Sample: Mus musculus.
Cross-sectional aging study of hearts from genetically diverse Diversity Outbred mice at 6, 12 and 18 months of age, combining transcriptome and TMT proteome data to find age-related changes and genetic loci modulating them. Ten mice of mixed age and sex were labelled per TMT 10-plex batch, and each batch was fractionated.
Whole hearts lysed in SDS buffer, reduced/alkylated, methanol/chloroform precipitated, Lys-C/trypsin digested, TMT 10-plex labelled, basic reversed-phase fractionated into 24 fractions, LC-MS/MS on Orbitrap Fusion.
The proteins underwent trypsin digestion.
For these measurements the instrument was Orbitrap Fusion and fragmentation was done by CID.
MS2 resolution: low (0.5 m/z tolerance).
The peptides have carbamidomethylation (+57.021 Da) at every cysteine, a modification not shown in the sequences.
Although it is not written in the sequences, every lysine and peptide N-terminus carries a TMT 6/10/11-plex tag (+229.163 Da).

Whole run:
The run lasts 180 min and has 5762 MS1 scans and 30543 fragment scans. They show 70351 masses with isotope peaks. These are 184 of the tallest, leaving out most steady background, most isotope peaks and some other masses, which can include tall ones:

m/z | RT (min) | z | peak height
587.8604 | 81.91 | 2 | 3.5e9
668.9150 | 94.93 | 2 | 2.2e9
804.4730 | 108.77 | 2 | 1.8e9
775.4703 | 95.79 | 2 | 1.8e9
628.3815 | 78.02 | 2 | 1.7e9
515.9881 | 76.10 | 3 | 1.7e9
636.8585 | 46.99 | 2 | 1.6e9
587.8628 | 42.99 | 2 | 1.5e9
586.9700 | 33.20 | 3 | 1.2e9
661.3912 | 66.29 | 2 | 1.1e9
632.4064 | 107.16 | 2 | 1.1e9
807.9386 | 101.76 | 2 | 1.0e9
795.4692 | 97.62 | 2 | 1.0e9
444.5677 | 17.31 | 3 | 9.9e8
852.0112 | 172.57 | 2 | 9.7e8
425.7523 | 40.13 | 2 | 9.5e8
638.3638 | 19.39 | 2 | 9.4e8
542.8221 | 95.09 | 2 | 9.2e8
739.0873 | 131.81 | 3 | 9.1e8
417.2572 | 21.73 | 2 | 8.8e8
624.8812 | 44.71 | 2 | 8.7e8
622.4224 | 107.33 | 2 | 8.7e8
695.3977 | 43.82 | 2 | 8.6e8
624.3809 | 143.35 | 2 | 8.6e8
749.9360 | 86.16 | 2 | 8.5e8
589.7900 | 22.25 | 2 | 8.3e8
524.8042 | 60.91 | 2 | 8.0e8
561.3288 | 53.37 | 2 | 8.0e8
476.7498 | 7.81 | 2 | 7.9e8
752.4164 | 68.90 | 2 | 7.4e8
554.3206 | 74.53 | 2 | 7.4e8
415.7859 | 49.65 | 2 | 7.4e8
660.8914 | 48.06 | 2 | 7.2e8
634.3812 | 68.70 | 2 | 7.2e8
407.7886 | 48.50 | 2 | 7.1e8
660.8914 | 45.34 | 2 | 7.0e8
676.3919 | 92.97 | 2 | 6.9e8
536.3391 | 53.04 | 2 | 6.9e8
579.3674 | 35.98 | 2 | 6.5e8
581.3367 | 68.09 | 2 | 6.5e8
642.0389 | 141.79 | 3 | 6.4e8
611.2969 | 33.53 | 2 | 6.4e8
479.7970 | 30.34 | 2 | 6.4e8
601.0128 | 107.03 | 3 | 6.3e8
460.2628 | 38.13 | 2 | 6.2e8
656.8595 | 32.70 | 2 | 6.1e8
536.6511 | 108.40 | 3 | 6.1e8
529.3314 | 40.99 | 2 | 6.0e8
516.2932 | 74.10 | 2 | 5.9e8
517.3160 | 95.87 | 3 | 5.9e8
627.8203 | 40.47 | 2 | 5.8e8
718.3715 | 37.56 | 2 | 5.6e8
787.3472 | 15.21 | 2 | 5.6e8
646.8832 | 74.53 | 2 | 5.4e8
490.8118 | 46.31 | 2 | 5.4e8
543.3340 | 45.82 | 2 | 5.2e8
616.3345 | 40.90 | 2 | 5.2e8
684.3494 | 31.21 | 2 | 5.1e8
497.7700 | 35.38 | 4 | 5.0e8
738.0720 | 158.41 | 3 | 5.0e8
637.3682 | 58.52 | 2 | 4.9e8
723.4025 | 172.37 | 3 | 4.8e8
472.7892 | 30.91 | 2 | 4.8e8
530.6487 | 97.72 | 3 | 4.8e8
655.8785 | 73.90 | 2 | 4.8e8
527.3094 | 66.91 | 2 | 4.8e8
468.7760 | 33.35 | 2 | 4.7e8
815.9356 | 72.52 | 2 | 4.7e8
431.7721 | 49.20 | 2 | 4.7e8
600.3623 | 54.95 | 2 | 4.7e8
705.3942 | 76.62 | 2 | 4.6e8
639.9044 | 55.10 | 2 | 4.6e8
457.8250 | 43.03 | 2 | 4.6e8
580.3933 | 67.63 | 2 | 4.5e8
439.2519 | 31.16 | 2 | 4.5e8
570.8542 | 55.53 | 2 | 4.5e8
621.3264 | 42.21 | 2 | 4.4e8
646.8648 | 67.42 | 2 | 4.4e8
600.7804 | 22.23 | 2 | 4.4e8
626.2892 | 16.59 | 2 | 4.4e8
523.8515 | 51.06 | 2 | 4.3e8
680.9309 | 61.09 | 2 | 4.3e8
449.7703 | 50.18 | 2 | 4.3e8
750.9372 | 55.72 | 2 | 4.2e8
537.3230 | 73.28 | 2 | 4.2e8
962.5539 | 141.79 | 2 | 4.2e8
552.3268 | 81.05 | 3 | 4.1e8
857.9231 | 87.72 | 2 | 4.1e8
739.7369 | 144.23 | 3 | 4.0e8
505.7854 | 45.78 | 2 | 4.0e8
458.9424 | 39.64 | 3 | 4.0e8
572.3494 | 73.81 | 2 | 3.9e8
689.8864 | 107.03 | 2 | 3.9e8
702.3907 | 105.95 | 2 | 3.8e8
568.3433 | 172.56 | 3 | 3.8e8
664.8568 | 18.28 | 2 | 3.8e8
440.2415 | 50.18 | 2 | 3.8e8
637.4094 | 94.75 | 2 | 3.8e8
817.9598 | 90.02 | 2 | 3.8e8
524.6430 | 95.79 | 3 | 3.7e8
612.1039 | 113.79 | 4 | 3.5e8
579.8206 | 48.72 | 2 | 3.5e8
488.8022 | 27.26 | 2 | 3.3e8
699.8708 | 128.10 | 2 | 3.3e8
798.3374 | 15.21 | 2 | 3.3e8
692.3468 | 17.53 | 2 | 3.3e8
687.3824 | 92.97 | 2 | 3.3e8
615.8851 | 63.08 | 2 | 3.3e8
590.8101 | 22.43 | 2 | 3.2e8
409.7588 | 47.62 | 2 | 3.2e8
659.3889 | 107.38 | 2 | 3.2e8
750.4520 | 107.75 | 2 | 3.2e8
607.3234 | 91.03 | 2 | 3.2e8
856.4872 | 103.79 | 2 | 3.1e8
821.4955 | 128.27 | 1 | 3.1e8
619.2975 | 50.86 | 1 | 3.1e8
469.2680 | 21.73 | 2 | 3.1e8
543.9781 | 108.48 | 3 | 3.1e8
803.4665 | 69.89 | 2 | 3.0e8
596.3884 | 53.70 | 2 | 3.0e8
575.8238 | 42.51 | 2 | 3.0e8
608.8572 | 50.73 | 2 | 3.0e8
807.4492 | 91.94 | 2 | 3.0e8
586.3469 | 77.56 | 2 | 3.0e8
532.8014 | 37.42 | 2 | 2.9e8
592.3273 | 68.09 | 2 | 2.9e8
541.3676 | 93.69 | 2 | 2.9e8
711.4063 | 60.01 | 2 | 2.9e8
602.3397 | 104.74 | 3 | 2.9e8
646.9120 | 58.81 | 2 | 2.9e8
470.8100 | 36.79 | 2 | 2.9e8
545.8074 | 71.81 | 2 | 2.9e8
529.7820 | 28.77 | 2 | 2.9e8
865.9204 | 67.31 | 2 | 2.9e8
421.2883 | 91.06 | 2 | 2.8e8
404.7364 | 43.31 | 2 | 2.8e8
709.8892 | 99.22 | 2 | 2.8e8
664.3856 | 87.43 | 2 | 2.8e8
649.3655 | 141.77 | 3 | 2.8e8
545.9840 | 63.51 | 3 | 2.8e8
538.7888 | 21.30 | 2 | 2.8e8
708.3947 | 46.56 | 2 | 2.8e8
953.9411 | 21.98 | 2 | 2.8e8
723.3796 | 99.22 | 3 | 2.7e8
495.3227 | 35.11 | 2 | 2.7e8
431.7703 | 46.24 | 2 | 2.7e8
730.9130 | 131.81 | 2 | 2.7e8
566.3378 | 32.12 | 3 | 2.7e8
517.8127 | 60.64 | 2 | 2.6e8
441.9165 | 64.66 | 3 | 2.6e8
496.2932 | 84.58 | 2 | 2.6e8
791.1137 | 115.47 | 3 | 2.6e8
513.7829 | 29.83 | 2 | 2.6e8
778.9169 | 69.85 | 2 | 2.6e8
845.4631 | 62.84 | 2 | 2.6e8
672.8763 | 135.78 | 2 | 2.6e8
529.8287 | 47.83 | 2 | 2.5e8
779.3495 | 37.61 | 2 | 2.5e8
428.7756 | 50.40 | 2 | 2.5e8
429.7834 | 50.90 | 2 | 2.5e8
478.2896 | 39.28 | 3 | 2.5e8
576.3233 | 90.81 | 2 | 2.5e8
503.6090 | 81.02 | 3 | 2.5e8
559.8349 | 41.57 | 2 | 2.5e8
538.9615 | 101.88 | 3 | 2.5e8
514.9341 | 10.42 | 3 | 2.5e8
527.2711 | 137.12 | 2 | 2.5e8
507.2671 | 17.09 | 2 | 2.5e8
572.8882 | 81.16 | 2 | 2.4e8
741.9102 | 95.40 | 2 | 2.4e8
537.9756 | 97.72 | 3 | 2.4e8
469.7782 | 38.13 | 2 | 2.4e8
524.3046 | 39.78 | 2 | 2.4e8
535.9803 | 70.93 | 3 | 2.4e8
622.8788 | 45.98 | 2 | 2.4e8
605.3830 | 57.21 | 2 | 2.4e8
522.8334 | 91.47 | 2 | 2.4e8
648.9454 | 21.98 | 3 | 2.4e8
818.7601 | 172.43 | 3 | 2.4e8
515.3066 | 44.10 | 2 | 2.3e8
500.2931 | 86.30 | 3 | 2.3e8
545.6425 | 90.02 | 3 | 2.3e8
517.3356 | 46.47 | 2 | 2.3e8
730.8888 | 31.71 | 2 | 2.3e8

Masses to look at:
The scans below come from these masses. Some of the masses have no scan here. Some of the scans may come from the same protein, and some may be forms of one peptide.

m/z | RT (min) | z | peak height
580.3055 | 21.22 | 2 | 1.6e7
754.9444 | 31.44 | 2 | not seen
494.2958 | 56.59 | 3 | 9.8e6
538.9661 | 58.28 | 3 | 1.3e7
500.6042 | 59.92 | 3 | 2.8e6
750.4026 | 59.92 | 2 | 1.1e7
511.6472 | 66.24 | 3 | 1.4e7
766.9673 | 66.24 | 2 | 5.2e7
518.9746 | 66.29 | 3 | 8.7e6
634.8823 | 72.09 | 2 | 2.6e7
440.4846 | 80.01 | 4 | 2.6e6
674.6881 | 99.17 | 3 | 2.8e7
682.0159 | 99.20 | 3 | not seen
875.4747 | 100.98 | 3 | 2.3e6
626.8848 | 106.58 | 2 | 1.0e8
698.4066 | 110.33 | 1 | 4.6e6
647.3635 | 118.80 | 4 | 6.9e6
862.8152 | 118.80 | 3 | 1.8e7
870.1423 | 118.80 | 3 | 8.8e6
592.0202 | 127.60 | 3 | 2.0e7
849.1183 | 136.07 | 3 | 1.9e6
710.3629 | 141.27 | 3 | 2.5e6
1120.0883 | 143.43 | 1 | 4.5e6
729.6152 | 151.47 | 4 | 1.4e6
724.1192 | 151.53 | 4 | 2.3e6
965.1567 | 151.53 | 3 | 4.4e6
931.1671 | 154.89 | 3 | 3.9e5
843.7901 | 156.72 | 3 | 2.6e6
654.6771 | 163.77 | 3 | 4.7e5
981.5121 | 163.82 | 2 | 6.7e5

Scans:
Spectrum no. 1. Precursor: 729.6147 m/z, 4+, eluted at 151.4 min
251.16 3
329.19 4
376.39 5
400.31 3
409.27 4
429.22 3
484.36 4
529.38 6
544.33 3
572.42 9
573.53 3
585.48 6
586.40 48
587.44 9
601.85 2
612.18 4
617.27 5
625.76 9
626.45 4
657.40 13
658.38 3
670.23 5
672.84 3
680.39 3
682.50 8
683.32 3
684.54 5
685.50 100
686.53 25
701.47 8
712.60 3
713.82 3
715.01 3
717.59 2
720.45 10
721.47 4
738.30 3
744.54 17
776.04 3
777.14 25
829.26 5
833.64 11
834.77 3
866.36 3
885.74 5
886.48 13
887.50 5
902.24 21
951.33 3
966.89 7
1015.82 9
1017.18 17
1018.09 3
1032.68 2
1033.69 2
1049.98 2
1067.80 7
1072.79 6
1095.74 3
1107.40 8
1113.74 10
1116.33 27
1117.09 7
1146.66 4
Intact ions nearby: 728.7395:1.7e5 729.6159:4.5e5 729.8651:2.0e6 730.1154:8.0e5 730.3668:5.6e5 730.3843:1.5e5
Assigned peaks: none
Best hit: no reliable match

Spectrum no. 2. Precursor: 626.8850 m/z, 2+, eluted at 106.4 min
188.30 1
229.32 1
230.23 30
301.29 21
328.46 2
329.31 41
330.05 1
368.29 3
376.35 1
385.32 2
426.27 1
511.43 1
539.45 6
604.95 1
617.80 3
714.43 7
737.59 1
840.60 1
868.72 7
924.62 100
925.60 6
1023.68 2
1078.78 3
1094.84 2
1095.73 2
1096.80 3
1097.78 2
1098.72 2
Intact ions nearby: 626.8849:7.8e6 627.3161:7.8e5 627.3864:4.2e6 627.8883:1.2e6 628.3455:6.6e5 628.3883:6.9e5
Assigned peaks:
385.32 → y3 +PIR
714.43 → y6 +PTM
924.62 → y8 +PI
329.31 → b1 +V
539.45 → b3 +PI
737.59 → b5 +PT
868.72 → b6 +M
1078.78 → b8 +PI
368.29 → y3-NH3
301.29 → a1
511.43 → a3
925.60 → y8 iso1
Best hit: VPIPTMPIR - 0.99
Protein: Titin (Ttn, A2ASS6)

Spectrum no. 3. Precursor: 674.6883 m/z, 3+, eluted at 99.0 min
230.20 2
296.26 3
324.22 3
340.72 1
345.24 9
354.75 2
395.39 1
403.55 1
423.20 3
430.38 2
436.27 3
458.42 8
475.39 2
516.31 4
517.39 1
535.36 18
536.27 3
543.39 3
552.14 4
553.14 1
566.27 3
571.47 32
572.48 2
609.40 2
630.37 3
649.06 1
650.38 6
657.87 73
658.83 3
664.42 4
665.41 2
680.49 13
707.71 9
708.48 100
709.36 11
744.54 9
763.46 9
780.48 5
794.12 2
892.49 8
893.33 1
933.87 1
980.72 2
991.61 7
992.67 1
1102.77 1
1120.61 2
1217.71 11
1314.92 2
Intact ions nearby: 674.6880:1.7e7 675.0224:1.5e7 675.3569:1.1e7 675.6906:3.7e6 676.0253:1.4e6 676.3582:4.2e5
Assigned peaks:
436.27 → y3 +TCR
535.36 → y4 +V
650.38 → y5 +D
763.46 → y6 +L
892.49 → y7 +E
991.61 → y8 +V
1120.61 → y9 +E
1217.71 → y10 +P
1314.92 → y11 +P
657.87 → y11(2+)
345.24 → b1 +D
458.42 → b2 +I
571.47 → b3 +L
708.48 → b4 +H
354.75 → b4(2+)
630.37 → b9(2+)
744.54 → b11(2+) +LD
430.38 → a2
543.39 → a3
680.49 → a4
536.27 → y4 iso1
572.48 → b3 iso1
709.36 → b4 iso1
893.33 → y7 iso1
992.67 → y8 iso1
Best hit: DILHPPEVELDVTCR - 0.99
Protein: Titin (Ttn, A2ASS6)

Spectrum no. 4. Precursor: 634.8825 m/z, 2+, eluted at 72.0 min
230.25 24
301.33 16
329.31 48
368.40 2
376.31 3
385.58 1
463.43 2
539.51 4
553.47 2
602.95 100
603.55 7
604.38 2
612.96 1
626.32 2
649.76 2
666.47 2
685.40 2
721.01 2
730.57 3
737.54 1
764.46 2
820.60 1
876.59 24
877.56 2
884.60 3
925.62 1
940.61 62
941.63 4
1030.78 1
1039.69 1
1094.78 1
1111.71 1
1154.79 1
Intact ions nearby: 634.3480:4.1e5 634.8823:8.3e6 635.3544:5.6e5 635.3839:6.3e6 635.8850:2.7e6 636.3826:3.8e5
Against scan 2, this peptide measures about 16.00 Da heavier. The peaks in common include scan 2's b1, b3 and b5. Moved by the same mass: that scan's b6 to 884.60, b8 to 1094.78, y6 to 730.57, y8 to 940.61.
Assigned peaks:
730.57 → y6
940.61 → y8 +PI
329.31 → b1 +V
539.51 → b3 +PI
737.54 → b5 +PT
884.60 → b6 +M(+15.99)
1094.78 → b8 +PI
301.33 → a1
941.63 → y8 iso1
Best hit: VPIPTM(+15.99)PIR - 0.95
Protein: Titin (Ttn, A2ASS6)

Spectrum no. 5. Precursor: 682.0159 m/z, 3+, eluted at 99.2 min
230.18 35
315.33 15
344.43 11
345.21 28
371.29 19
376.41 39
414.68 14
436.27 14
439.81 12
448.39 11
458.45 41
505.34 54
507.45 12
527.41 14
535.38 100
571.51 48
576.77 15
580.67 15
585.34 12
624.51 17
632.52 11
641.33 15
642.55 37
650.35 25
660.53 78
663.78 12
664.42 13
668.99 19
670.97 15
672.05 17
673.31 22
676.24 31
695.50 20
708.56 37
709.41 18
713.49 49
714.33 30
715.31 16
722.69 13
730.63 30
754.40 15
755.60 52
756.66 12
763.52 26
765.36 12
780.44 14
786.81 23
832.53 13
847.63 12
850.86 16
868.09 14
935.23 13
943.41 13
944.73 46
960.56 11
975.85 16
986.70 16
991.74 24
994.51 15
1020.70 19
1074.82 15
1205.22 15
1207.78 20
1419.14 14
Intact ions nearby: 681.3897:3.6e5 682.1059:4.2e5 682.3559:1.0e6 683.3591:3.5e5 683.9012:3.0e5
Relative to scan 3, the neutral mass is about 21.98 Da heavier. Shared peaks include that scan's b2, b3, b4, y3, y4, y5, y6 and y8. Moved by the same mass, divided by the ion's charge: scan 3's b9(2+) to 641.33, b11(2+) to 755.60, y11(2+) to 668.99.
Assigned peaks:
436.27 → y3 +TCR
535.38 → y4 +V
650.35 → y5 +D
763.52 → y6 +L
991.74 → y8 +VE
668.99 → y11(2+) +PPE(+21.98)
850.86 → y14(2+) +ILH
345.21 → b1 +D
458.45 → b2 +I
571.51 → b3 +L
708.56 → b4 +H
527.41 → b7(2+) +PPE(+21.98)
641.33 → b9(2+) +VE
755.60 → b11(2+) +LD
676.24 → prec-H2O(3+)
709.41 → b4 iso1
Best hit: DILHPPEVELDVTCR and a sodium ion in place of a proton (+21.982 Da), position not fixed by the fragments - 0.90
Protein: Titin (Ttn, A2ASS6)

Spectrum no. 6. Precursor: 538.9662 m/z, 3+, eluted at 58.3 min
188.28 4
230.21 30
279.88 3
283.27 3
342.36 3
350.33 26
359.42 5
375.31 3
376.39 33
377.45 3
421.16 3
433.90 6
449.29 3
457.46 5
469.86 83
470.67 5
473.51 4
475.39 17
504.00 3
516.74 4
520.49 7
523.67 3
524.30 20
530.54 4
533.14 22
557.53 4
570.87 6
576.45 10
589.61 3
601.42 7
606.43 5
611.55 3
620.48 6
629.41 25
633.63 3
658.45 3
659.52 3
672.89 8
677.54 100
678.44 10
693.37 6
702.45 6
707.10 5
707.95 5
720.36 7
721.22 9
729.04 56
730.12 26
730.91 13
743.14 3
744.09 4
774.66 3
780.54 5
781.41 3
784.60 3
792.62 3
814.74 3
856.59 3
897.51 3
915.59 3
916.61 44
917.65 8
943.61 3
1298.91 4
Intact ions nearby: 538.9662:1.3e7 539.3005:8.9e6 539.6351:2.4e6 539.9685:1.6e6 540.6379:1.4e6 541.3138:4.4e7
Assigned peaks:
376.39 → y1 +K
475.39 → y2 +V
576.45 → y3 +T
677.54 → y4 +T
601.42 → b3 +GWQ
702.45 → b4 +T
469.86 → b6(2+) +VD(+21.98)
520.49 → b7(2+) +T
570.87 → b8(2+) +T
620.48 → b9(2+) +V
359.42 → y1-NH3
533.14 → prec-H2O(3+)
377.45 → y1 iso1
678.44 → y4 iso1
Best hit: GWQTVDTTVK with a sodium ion in place of a proton (+21.982 Da); the site is not settled - 0.90
Protein: Titin (Ttn, A2ASS6)

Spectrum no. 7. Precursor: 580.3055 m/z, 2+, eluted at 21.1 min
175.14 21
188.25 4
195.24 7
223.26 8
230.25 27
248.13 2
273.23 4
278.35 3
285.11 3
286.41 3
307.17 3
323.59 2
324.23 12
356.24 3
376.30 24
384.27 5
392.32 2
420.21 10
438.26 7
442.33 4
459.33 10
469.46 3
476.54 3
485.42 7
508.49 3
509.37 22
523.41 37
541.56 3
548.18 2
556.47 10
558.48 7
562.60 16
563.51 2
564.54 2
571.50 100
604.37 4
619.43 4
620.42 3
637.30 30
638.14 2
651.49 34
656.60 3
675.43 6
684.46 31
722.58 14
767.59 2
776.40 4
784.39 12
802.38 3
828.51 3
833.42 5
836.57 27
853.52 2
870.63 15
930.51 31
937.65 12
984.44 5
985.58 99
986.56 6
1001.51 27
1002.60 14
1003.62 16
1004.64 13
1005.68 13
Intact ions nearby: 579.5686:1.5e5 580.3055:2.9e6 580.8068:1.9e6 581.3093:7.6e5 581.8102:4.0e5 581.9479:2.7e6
Assigned peaks:
175.14 → y1 +R
604.37 → y4 +QWD
675.43 → y5 +A
776.40 → y6 +T
833.42 → y7 +G
384.27 → b2 +PG
485.42 → b3 +T
556.47 → b4 +A
684.46 → b5 +Q
870.63 → b6 +W
985.58 → b7 +D
273.23 → y2-NH3
459.33 → y3-NH3
853.52 → b6-NH3
356.24 → a2
571.50 → prec-H2O(2+)
986.56 → b7 iso1
Best hit: PGTAQWDR - 0.99
Protein: Titin (Ttn, A2ASS6)

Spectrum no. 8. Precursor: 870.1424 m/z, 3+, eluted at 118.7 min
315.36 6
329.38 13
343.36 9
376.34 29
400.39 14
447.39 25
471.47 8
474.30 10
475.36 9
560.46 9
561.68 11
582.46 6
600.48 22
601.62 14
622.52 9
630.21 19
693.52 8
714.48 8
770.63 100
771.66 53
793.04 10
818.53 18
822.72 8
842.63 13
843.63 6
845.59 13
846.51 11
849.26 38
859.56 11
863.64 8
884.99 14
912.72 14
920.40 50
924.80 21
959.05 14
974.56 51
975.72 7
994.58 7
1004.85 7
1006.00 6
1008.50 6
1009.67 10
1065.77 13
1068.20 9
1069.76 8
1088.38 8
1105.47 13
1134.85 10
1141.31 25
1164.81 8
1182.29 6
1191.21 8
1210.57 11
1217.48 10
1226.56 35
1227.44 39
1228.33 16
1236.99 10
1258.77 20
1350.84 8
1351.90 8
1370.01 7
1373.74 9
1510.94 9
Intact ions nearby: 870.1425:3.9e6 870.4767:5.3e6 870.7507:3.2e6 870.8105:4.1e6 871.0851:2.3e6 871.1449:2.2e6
Assigned peaks: none
Best hit: no peptide assigned

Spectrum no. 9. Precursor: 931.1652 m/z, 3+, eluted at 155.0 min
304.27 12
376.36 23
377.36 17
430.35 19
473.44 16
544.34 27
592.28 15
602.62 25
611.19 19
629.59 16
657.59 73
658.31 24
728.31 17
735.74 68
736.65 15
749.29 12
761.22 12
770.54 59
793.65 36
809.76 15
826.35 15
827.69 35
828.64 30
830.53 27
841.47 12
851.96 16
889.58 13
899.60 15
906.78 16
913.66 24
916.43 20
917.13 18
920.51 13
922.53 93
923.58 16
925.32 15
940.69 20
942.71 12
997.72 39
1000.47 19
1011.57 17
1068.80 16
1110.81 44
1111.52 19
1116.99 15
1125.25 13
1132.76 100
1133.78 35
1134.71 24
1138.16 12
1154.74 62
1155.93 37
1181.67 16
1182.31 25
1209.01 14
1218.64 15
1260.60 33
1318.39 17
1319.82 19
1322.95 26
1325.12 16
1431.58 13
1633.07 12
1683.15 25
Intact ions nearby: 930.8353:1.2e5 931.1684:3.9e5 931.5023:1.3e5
Assigned peaks: none
Best hit: none found

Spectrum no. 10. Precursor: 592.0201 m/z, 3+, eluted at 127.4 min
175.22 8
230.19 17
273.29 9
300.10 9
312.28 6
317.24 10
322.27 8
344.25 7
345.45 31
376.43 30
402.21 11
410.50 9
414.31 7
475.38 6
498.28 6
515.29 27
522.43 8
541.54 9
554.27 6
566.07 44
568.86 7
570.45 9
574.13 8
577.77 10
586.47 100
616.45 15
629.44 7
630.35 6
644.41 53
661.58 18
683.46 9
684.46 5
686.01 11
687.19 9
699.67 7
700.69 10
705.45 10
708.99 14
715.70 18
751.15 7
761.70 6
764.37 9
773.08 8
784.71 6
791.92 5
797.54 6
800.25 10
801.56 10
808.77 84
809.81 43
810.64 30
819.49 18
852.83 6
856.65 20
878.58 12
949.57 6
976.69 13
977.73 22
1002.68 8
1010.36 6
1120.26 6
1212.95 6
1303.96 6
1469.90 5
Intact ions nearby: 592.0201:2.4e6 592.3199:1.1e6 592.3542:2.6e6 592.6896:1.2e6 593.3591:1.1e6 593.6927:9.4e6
Assigned peaks: none
Best hit: no confident match

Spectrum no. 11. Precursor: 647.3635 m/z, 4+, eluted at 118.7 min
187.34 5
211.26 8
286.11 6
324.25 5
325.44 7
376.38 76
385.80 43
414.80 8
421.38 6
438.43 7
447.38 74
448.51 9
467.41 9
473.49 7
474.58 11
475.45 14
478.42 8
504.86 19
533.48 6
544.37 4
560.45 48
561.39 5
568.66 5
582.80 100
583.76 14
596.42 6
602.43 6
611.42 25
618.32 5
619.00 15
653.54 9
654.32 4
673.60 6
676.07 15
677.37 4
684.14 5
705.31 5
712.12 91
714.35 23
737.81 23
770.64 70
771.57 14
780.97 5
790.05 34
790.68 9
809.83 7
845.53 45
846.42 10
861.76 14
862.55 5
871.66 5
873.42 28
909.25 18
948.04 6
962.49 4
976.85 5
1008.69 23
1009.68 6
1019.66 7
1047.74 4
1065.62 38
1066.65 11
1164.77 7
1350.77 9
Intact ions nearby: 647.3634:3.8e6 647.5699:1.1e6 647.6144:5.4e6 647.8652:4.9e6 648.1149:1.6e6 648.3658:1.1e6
Assigned peaks:
376.38 → y1 +K
447.38 → y2 +A
560.45 → y3 +I
673.60 → y4 +I
770.64 → y5 +P
385.80 → y5(2+)
421.38 → y6(2+) +A
619.00 → y10(2+)
712.12 → y12(2+) +GE
790.05 → y14(2+) +GV
871.66 → y15(2+) +Y
714.35 → b5
845.53 → b6 +M
1008.69 → b7 +Y
504.86 → b7(2+)
1065.62 → b8 +G
1164.77 → b9 +V
611.42 → b10(2+) +G
1350.77 → b11 +E
676.07 → b11(2+)
873.42 → b15(2+)
909.25 → b16(2+) +A
602.43 → b10-H2O(2+)
448.51 → y2 iso1
561.39 → y3 iso1
771.57 → y5 iso1
846.42 → b6 iso1
1009.68 → b7 iso1
1066.65 → b8 iso1
Best hit: VAAENMYGVGEPVQAAPIIAK - 0.99
Protein: Titin (Ttn, A2ASS6)

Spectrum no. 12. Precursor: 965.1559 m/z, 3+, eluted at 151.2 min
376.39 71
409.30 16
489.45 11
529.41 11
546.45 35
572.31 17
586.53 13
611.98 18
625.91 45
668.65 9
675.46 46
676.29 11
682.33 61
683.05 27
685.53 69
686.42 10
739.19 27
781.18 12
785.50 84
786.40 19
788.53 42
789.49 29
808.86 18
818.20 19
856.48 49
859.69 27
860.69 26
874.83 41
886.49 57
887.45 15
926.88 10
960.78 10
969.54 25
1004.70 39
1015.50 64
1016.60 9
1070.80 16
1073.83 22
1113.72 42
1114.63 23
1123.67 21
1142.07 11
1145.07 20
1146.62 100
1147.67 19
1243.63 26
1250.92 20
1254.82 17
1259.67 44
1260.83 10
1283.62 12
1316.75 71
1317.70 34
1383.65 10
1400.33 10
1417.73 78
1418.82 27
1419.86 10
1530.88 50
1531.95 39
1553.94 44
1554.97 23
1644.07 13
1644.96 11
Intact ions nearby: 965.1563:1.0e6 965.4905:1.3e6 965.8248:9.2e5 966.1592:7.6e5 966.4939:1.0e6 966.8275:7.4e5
Assigned peaks:
409.30 → y3 +SFR
572.31 → y4 +Y
886.49 → y7 +GQE
1015.50 → y8 +E
1146.62 → y9 +M
1259.67 → y10 +L
1316.75 → y11 +G
1417.73 → y12 +T
1530.88 → y13 +L
1644.07 → y14 +L
1283.62 → y23(2+)
529.41 → b3 +VAE
586.53 → b4 +G
685.53 → b5 +V
1113.72 → b9
625.91 → b10(2+) +H
739.19 → b12(2+) +LL
818.20 → b14(2+) +TG
874.83 → b15(2+) +L
1004.70 → b17(2+) +ME
686.42 → b5 iso1
887.45 → y7 iso1
1016.60 → y8 iso1
1114.63 → b9 iso1
1147.67 → y9 iso1
1260.83 → y10 iso1
1317.70 → y11 iso1
1418.82 → y12 iso1
1531.95 → y13 iso1
1644.96 → y14 iso1
Best hit: VAEGVPTTEHLLTGLMEGQEYSFR - 0.99
Protein: Titin (Ttn, A2ASS6)

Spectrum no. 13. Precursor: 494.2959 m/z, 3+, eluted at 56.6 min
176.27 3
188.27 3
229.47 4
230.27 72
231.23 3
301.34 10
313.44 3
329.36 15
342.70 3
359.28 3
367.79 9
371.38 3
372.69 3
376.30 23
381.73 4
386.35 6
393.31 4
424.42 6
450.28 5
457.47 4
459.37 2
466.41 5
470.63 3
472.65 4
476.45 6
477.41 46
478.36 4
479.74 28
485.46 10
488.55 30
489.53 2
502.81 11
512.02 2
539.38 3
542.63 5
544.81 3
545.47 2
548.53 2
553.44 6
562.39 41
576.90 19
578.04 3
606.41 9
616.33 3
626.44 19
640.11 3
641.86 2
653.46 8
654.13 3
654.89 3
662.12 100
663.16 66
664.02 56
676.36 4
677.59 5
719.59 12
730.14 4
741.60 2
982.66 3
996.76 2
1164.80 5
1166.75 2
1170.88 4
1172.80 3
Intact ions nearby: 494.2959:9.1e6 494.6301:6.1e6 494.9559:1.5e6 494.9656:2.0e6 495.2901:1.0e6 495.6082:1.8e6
Assigned peaks:
376.30 → y1 +K
477.41 → y2 +T
741.60 → y4 +IE(+21.98)
996.76 → y7 +GPT
548.53 → y8(2+) +V
576.90 → y9(2+) +G
329.36 → b1 +V
386.35 → b2 +G
485.46 → b3 +V
502.81 → b8(2+)
553.44 → b9(2+) +T
459.37 → y2-H2O
301.34 → a1
457.47 → a3
488.55 → prec-H2O(3+)
478.36 → y2 iso1
Best hit: VGVGPTIETK with a sodium ion in place of a proton (+21.982 Da); the site is not settled - 0.90
Protein: Titin (Ttn, A2ASS6)

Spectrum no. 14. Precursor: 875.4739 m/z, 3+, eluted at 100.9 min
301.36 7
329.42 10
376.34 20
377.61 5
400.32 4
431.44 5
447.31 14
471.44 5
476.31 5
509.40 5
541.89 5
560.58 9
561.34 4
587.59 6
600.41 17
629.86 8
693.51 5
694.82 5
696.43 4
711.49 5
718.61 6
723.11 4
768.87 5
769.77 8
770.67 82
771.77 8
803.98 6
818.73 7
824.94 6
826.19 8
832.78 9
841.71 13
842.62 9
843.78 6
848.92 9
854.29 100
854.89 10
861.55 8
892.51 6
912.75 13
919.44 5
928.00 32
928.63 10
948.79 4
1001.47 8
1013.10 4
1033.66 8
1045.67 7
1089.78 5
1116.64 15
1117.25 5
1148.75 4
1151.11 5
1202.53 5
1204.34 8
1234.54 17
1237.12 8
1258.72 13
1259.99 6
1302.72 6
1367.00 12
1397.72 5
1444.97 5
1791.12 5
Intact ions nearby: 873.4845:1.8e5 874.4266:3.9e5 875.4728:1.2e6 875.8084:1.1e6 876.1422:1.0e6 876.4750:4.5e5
Assigned peaks: none
Best hit: none found

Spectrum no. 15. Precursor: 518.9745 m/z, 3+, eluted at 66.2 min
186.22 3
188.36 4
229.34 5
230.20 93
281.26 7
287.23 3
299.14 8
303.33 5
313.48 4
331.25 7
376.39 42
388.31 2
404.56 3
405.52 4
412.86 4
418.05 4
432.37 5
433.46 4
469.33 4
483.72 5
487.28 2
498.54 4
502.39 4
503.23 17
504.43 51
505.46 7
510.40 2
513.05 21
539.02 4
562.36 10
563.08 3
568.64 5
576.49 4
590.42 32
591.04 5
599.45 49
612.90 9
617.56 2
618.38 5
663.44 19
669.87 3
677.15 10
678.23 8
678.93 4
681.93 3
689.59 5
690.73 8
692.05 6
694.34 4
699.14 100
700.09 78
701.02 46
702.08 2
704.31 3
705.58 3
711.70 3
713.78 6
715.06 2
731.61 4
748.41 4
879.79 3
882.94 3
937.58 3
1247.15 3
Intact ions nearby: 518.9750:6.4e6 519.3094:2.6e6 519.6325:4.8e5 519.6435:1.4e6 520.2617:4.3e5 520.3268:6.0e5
Assigned peaks: none
Best hit: no peptide assigned

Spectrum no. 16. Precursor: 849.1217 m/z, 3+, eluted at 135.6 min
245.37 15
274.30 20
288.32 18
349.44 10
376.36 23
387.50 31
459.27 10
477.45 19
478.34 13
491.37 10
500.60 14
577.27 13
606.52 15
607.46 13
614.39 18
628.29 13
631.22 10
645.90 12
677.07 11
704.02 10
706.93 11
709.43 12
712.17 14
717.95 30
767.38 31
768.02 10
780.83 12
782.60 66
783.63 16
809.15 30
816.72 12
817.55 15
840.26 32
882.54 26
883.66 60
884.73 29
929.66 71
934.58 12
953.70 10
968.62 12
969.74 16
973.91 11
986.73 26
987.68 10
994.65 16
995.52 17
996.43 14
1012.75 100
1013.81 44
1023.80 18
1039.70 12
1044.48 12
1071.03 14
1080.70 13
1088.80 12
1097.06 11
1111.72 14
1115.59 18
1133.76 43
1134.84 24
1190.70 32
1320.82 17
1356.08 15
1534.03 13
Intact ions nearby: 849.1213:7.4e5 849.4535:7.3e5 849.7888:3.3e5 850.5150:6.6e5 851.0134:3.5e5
Assigned peaks:
288.32 → y2 +IR
387.50 → y3 +V
500.60 → y4 +L
782.60 → y7 +PNA
883.66 → y8 +T
1012.75 → y9 +E
1111.72 → y10 +V
706.93 → y13(2+) +GPF
780.83 → y14(2+) +M(+15.99)
809.15 → y15(2+) +G
614.39 → b4
929.66 → b7 +N(+0.98)SI
986.73 → b8 +G
1133.76 → b9 +M(+15.99)
1190.70 → b10 +G
717.95 → b12(2+) +PF
1534.03 → b13 +V
767.38 → b13(2+)
882.54 → b15(2+) +ET
1023.80 → b18(2+) +PNA
994.65 → y9-H2O
968.62 → b8-H2O
1115.59 → b9-H2O
783.63 → y7 iso1
884.73 → y8 iso1
987.68 → b8 iso1
1013.81 → y9 iso1
1134.84 → b9 iso1
Best hit: IAAEN(+0.98)SIGM(+15.99)GPFVETPNALVIR - 0.95
Protein: Titin (Ttn, A2ASS6)

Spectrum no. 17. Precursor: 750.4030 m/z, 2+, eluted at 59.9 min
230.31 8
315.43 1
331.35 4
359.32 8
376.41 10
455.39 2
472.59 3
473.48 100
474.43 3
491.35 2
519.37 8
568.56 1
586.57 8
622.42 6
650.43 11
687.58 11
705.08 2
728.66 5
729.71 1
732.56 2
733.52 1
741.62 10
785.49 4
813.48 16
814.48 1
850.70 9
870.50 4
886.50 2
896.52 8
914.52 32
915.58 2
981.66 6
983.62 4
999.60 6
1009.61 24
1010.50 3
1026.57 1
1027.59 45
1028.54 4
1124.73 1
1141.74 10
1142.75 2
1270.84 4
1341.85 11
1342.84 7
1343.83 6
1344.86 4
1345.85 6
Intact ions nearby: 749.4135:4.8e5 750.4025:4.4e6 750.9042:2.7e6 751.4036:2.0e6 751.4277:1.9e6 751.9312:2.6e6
Assigned peaks:
376.41 → y1 +K
473.48 → y2 +P
586.57 → y3 +I
687.58 → y4 +T
850.70 → y5 +Y
981.66 → y6 +M
1141.74 → y7 +C
359.32 → b1 +E
519.37 → b2 +C
650.43 → b3 +M
813.48 → b4 +Y
914.52 → b5 +T
1027.59 → b6 +I
455.39 → y2-H2O
568.56 → y3-H2O
896.52 → b5-H2O
1009.61 → b6-H2O
331.35 → a1
491.35 → a2
622.42 → a3
785.49 → a4
999.60 → a6
741.62 → prec-H2O(2+)
474.43 → y2 iso1
814.48 → b4 iso1
915.58 → b5 iso1
1010.50 → b6-H2O iso1
1028.54 → b6 iso1
1142.75 → y7 iso1
Best hit: ECMYTIPK - 0.99
Protein: Titin (Ttn, A2ASS6)

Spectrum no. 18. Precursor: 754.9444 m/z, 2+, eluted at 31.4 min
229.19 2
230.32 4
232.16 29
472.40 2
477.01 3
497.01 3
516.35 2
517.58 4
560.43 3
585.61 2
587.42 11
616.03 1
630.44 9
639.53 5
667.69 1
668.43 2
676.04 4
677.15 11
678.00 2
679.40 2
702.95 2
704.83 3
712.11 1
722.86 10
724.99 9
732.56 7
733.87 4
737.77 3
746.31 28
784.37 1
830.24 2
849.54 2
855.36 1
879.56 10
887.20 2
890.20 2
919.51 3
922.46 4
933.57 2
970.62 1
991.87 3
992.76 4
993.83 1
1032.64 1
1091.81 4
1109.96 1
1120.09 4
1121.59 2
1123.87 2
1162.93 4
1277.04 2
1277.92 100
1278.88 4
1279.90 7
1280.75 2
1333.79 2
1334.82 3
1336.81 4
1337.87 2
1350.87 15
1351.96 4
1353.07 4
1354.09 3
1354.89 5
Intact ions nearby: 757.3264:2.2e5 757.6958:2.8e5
Assigned peaks:
232.16 → y2 +GR
630.44 → y6
922.46 → y8 +YE
587.42 → b1 +K
879.56 → b3 +YE
992.76 → b4 +I
1091.81 → b5 +V
1162.93 → b6 +A
1277.92 → b7 +D
1334.82 → b8 +G
732.56 → b2-H2O
746.31 → prec-H2O(2+)
993.83 → b4 iso1
1278.88 → b7 iso1
Best hit: KYEIVADGR - 0.99
Protein: Titin (Ttn, A2ASS6)

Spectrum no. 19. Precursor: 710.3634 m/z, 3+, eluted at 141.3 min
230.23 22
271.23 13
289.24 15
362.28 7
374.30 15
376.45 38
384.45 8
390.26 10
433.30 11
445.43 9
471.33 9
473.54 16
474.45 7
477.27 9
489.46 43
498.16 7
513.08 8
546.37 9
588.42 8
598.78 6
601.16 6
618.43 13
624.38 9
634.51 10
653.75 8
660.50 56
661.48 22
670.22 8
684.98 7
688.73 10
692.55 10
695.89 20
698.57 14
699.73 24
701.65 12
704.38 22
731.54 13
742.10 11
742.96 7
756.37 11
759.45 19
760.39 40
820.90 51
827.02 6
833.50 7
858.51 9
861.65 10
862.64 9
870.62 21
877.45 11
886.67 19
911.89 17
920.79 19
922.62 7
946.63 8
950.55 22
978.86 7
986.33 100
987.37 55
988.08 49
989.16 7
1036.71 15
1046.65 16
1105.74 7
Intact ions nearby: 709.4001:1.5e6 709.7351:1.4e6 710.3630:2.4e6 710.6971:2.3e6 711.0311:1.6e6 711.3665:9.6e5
Assigned peaks: none
Best hit: unknown

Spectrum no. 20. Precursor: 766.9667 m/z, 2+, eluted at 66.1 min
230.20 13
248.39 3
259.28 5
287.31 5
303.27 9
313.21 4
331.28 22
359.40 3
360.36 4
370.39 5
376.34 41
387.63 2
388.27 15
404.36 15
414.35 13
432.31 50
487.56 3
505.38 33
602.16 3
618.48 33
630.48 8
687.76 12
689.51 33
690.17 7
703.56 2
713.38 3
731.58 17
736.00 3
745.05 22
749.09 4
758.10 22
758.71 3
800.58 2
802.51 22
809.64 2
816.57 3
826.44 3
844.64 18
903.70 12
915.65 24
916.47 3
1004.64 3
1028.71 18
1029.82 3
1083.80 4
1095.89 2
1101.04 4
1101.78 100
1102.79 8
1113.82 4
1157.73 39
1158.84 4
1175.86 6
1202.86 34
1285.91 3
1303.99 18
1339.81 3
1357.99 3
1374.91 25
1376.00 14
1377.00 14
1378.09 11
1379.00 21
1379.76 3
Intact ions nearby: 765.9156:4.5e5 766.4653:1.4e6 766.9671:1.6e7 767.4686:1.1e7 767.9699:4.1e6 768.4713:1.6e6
Assigned peaks:
376.34 → y1 +K
505.38 → y2 +E
618.48 → y3 +L
689.51 → y4 +A
802.51 → y5 +L
903.70 → y6 +T
1004.64 → y7 +T
1101.78 → y8 +P
1202.86 → y9 +T
602.16 → y9(2+)
331.28 → b1 +T
432.31 → b2 +T
630.48 → b4 +PT
731.58 → b5 +T
844.64 → b6 +L
915.65 → b7 +A
1028.71 → b8 +L
1157.73 → b9 +E
359.40 → y1-NH3
1083.80 → y8-H2O
414.35 → b2-H2O
713.38 → b5-H2O
303.27 → a1
404.36 → a2
703.56 → a5
816.57 → a6
758.10 → prec-H2O(2+)
916.47 → b7 iso1
1029.82 → b8 iso1
1102.79 → y8 iso1
1158.84 → b9 iso1
Best hit: TTPTTLALEK - 0.99
Protein: Titin (Ttn, A2ASS6)

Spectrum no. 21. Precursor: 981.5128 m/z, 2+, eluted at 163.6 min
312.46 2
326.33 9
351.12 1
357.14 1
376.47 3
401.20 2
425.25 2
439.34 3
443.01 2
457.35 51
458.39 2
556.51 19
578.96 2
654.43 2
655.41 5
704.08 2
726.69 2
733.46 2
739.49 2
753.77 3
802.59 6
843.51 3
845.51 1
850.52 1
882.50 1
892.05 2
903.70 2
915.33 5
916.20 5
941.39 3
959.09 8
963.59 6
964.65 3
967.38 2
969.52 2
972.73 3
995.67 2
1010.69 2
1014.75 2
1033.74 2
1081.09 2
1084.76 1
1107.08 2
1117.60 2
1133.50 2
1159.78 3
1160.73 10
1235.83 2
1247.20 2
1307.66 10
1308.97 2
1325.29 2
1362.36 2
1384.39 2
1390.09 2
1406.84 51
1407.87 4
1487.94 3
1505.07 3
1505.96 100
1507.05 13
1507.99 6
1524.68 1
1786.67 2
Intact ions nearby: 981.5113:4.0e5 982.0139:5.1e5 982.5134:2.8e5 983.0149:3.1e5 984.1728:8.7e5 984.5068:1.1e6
Assigned peaks:
457.35 → y4
556.51 → y5 +V
655.41 → y6 +V
802.59 → y7 +F
903.70 → y8 +T
1308.97 → y12
1160.73 → b9
1307.66 → b10 +F
1406.84 → b11 +V
1505.96 → b12 +V
439.34 → y4-H2O
941.39 → b7-NH3
1487.94 → b12-H2O
843.51 → a6
972.73 → prec-H2O(2+)
458.39 → y4 iso1
1407.87 → b11 iso1
1507.05 → b12 iso1
Best hit: VNPNCGSTTFVVPDLI - 0.90
Protein: Titin (Ttn, A2ASS6)

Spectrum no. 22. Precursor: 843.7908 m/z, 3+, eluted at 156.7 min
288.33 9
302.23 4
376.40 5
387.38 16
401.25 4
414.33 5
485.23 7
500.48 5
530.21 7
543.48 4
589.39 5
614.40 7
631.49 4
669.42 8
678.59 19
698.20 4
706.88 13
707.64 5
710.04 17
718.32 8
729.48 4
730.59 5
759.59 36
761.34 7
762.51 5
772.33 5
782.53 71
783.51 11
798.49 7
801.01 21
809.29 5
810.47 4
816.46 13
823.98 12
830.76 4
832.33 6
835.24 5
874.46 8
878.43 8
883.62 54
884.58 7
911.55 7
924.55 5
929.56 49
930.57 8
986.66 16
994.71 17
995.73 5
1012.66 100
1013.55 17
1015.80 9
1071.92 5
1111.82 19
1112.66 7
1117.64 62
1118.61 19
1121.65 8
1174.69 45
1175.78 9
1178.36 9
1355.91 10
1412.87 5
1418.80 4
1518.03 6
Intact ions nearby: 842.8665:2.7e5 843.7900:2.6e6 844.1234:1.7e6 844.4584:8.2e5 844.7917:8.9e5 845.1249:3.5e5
Relative to scan 16, this peptide measures about 15.99 Da lighter. The peaks in common include that scan's y2, y3, y4, y7, y8, y9, y10 and y13(2+). Moved by the same mass, divided by the ion's charge: scan 16's b9 to 1117.64, b10 to 1174.69, b12(2+) to 710.04, b13(2+) to 759.59, b15(2+) to 874.46.
Assigned peaks:
288.33 → y2 +IR
387.38 → y3 +V
500.48 → y4 +L
782.53 → y7 +PNA
883.62 → y8 +T
1012.66 → y9 +E
1111.82 → y10 +V
1355.91 → y12 +PF
678.59 → y12(2+)
1412.87 → y13 +G
706.88 → y13(2+)
801.01 → y15(2+) +GM
414.33 → b2 +IA
614.40 → b4 +AE
729.48 → b5 +N(+0.98)
816.46 → b6 +S
929.56 → b7 +I
986.66 → b8 +G
1117.64 → b9 +M
1174.69 → b10 +G
1418.80 → b12 +PF
710.04 → b12(2+)
759.59 → b13(2+) +V
823.98 → b14(2+) +E
874.46 → b15(2+) +T
1015.80 → b18(2+) +PNA
1121.65 → b20(2+) +LV
1178.36 → b21(2+) +I
994.71 → y9-H2O
669.42 → y12-H2O(2+)
798.49 → b6-H2O
911.55 → b7-H2O
783.51 → y7 iso1
884.58 → y8 iso1
930.57 → b7 iso1
1013.55 → y9 iso1
1118.61 → b9 iso1
1175.78 → b10 iso1
Best hit: IAAEN(+0.98)SIGMGPFVETPNALVIR - 0.98
Protein: Titin (Ttn, A2ASS6)

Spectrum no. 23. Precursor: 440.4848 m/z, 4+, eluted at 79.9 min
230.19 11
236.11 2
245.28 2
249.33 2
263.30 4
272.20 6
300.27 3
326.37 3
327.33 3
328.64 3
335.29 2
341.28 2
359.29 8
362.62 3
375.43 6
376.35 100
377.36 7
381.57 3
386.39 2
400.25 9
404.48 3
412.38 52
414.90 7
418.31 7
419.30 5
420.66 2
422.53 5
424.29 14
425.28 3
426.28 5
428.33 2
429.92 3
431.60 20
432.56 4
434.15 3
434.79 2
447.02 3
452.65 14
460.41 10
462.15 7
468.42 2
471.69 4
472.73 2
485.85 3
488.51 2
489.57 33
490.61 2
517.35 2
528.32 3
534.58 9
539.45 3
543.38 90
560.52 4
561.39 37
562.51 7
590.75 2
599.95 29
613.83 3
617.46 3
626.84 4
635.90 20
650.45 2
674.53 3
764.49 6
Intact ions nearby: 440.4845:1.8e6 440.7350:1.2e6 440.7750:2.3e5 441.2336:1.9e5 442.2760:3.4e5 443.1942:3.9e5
Assigned peaks:
376.35 → y1 +K
489.57 → y2 +I
617.46 → y3 +Q
485.85 → y6(2+) +D(+37.95)IS
543.38 → y7(2+) +D
599.95 → y8(2+) +L
650.45 → y9(2+) +T
460.41 → b2 +ET
561.39 → b3 +T
674.53 → b4 +L
635.90 → b9(2+)
400.25 → y5-H2O(2+)
377.36 → y1 iso1
490.61 → y2 iso1
562.51 → b3 iso1
Best hit: ETTLDDISQIK with a calcium ion in place of two protons (+37.947 Da) (unlocalised) - 0.90
Protein: Titin (Ttn, A2ASS6)

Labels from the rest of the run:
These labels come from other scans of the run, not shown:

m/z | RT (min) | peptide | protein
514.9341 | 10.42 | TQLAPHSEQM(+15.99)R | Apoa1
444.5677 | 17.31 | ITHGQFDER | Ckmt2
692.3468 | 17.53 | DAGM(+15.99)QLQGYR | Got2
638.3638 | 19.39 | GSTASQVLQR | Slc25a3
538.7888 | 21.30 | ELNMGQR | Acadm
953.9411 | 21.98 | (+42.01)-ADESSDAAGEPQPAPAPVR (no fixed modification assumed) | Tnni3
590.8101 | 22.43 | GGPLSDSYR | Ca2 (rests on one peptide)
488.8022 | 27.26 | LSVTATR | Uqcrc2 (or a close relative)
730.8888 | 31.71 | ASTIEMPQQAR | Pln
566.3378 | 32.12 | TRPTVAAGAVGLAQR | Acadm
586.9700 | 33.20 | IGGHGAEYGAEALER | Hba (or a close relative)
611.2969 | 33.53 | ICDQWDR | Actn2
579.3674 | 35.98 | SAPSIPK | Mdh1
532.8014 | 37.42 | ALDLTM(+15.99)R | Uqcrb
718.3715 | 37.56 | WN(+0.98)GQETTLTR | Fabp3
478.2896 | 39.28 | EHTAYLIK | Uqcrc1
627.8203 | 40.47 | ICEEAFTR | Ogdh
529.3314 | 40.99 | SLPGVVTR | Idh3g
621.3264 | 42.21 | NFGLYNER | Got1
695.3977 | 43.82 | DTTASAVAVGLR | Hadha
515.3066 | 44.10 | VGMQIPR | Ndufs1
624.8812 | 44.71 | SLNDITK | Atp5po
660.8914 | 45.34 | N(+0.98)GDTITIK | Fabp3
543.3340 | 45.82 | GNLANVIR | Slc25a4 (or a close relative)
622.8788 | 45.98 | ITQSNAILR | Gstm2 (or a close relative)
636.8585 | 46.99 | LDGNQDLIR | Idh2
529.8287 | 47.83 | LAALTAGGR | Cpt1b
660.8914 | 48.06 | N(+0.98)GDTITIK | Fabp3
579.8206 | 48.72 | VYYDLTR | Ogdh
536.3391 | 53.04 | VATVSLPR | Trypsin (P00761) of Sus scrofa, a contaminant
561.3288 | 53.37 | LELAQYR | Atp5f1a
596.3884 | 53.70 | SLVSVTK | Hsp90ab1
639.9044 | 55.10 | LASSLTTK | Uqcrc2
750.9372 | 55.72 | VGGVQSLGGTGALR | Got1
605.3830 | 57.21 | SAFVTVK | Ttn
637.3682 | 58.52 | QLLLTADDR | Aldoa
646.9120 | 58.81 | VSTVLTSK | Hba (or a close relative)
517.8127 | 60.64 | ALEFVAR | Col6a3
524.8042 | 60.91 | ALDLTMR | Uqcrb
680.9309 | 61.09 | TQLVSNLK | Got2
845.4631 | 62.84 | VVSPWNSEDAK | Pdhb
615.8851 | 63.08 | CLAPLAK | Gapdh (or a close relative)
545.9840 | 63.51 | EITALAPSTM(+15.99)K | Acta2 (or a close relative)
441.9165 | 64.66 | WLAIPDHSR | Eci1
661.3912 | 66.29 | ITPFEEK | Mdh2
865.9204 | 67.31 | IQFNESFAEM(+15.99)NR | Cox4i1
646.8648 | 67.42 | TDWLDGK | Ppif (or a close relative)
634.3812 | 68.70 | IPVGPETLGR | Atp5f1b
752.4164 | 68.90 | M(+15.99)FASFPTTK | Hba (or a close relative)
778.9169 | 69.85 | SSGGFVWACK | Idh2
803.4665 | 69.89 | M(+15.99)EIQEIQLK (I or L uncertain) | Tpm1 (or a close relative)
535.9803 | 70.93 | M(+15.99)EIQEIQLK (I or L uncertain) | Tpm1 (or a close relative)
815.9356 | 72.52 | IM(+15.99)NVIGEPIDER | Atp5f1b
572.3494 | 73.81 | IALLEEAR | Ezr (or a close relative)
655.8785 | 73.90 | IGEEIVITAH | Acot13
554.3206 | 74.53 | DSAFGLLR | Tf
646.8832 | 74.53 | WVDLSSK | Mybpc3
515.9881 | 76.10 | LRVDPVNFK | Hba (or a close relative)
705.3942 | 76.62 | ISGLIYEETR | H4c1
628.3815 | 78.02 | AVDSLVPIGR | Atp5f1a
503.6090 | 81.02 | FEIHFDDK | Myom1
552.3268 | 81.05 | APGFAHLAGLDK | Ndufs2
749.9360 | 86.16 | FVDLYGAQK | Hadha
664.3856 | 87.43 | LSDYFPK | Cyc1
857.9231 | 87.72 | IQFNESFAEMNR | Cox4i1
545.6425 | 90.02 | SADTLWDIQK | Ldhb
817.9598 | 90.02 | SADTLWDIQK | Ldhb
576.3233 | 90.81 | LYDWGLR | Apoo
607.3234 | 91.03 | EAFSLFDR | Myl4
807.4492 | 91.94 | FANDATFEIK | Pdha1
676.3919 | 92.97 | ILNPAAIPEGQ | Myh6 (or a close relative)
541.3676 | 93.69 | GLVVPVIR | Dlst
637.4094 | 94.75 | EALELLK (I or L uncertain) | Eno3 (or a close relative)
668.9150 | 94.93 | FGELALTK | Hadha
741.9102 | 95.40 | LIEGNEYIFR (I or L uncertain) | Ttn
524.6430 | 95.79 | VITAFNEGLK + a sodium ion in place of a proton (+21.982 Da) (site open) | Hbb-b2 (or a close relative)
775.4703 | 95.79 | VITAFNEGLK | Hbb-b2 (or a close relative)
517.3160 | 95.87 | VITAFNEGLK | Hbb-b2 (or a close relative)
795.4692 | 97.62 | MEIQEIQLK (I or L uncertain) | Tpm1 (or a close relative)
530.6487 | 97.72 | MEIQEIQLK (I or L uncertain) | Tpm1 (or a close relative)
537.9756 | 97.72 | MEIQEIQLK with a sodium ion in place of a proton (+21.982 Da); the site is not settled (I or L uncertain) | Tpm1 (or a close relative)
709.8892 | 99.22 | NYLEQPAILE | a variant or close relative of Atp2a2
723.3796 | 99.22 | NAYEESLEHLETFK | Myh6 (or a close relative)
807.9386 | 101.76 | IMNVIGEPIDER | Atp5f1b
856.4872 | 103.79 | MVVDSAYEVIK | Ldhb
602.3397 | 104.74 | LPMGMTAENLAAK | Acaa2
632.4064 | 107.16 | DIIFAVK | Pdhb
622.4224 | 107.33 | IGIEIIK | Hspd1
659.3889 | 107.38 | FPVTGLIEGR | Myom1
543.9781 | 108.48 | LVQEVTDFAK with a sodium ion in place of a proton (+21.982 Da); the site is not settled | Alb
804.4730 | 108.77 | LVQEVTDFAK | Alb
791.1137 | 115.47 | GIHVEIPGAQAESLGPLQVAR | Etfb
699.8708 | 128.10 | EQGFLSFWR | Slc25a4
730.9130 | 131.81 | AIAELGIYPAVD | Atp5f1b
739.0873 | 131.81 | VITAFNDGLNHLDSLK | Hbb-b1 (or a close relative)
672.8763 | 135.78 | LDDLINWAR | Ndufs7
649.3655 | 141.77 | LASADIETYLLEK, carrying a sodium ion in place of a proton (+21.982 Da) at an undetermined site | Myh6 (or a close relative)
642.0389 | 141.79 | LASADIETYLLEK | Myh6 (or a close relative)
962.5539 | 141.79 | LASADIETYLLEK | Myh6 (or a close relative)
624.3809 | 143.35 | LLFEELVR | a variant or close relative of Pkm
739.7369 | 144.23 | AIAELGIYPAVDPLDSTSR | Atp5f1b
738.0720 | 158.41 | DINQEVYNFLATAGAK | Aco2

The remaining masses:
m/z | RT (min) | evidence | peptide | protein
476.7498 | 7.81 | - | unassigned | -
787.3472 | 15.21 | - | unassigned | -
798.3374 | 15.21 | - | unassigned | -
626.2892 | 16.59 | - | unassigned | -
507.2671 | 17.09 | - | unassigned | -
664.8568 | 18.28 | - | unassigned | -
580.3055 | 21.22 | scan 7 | PGTAQWDR | Ttn
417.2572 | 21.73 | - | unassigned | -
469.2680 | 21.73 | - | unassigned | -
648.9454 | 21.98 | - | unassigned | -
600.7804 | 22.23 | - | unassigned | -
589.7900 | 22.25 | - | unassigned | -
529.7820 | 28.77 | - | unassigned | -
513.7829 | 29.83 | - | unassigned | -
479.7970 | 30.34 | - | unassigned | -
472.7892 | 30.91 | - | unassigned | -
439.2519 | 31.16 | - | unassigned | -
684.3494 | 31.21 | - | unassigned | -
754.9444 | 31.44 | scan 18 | KYEIVADGR | Ttn
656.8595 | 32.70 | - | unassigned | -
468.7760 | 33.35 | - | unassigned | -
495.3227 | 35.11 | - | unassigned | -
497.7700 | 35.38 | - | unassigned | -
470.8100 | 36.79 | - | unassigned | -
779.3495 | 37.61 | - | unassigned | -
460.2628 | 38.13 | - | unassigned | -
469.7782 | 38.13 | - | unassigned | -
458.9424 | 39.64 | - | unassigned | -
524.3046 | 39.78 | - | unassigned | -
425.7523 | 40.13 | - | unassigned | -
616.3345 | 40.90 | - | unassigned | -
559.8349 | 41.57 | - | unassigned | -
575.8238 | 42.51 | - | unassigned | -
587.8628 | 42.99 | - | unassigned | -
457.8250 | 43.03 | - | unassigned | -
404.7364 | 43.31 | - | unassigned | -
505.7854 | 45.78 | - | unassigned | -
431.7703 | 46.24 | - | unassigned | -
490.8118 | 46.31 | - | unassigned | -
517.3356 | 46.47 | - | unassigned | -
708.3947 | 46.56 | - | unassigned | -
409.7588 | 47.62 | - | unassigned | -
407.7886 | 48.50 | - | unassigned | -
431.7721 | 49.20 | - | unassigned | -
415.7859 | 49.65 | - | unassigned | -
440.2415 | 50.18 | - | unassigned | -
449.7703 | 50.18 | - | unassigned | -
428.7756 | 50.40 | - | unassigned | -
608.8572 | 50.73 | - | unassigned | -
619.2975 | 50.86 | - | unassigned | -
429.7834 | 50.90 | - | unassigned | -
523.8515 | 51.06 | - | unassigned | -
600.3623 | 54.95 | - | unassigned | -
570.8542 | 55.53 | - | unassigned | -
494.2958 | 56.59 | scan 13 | VGVGPTIETK + a sodium ion in place of a proton (+21.982 Da) (site open) | Ttn
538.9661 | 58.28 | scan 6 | GWQTVDTTVK plus a sodium ion in place of a proton (+21.982 Da), site not determined | Ttn
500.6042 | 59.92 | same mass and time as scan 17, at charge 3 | ECMYTIPK | Ttn
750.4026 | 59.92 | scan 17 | ECMYTIPK | Ttn
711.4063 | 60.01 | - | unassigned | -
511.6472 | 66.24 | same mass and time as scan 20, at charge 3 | TTPTTLALEK | Ttn
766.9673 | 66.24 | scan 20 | TTPTTLALEK | Ttn
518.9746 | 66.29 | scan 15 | unassigned | -
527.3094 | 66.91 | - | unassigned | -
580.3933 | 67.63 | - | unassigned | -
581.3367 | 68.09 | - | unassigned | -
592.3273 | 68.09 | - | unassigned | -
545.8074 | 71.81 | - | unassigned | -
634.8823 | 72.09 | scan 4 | VPIPTM(+15.99)PIR | Ttn
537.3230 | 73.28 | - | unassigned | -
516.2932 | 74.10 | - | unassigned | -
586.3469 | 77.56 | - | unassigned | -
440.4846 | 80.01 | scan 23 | ETTLDDISQIK with a calcium ion in place of two protons (+37.947 Da) (unlocalised) | Ttn
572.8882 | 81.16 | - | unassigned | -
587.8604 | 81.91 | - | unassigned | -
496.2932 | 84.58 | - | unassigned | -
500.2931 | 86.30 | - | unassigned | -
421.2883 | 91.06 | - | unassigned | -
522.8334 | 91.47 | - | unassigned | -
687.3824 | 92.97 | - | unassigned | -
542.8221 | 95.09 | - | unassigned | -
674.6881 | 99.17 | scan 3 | DILHPPEVELDVTCR | Ttn
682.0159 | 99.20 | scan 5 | DILHPPEVELDVTCR + a sodium ion in place of a proton (+21.982 Da) (site open) | Ttn
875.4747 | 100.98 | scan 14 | unassigned | -
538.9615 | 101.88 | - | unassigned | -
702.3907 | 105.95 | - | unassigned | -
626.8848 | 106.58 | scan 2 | VPIPTMPIR | Ttn
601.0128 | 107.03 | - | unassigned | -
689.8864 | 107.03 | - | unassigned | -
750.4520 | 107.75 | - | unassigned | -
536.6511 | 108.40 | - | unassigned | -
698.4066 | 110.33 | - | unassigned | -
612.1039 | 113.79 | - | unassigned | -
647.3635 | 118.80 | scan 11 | VAAENMYGVGEPVQAAPIIAK | Ttn
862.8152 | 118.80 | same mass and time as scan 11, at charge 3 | VAAENMYGVGEPVQAAPIIAK | Ttn
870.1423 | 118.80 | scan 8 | unassigned | -
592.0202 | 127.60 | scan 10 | unassigned | -
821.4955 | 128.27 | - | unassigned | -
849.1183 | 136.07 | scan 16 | IAAEN(+0.98)SIGM(+15.99)GPFVETPNALVIR | Ttn
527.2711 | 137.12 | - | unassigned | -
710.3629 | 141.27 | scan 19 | unassigned | -
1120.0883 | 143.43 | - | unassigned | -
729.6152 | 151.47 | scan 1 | unassigned | -
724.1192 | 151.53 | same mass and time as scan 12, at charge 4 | VAEGVPTTEHLLTGLMEGQEYSFR | Ttn
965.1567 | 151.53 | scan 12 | VAEGVPTTEHLLTGLMEGQEYSFR | Ttn
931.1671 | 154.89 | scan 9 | unassigned | -
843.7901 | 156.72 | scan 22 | IAAEN(+0.98)SIGMGPFVETPNALVIR | Ttn
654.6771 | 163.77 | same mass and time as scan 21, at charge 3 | VNPNCGSTTFVVPDLI | Ttn
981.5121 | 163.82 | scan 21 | VNPNCGSTTFVVPDLI | Ttn
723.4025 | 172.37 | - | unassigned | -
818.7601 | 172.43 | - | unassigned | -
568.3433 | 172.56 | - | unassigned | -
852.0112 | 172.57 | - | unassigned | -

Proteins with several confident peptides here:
- Scans 2, 3, 4, 5, 6, 7, 11, 12, 13, 16, 17, 18, 20, 21, 22 and 23: 13 peptides of Titin (Ttn, A2ASS6). These scans cover residues 9830-9838, 13423-13433, 14118-14126, 15646-15666, 15822-15845, 15918-15927, 17750-17765, 18062-18069, 18479-18500, 18658-18667, 19634-19641, 19690-19704 and 19869-19878 of its 35213 residues.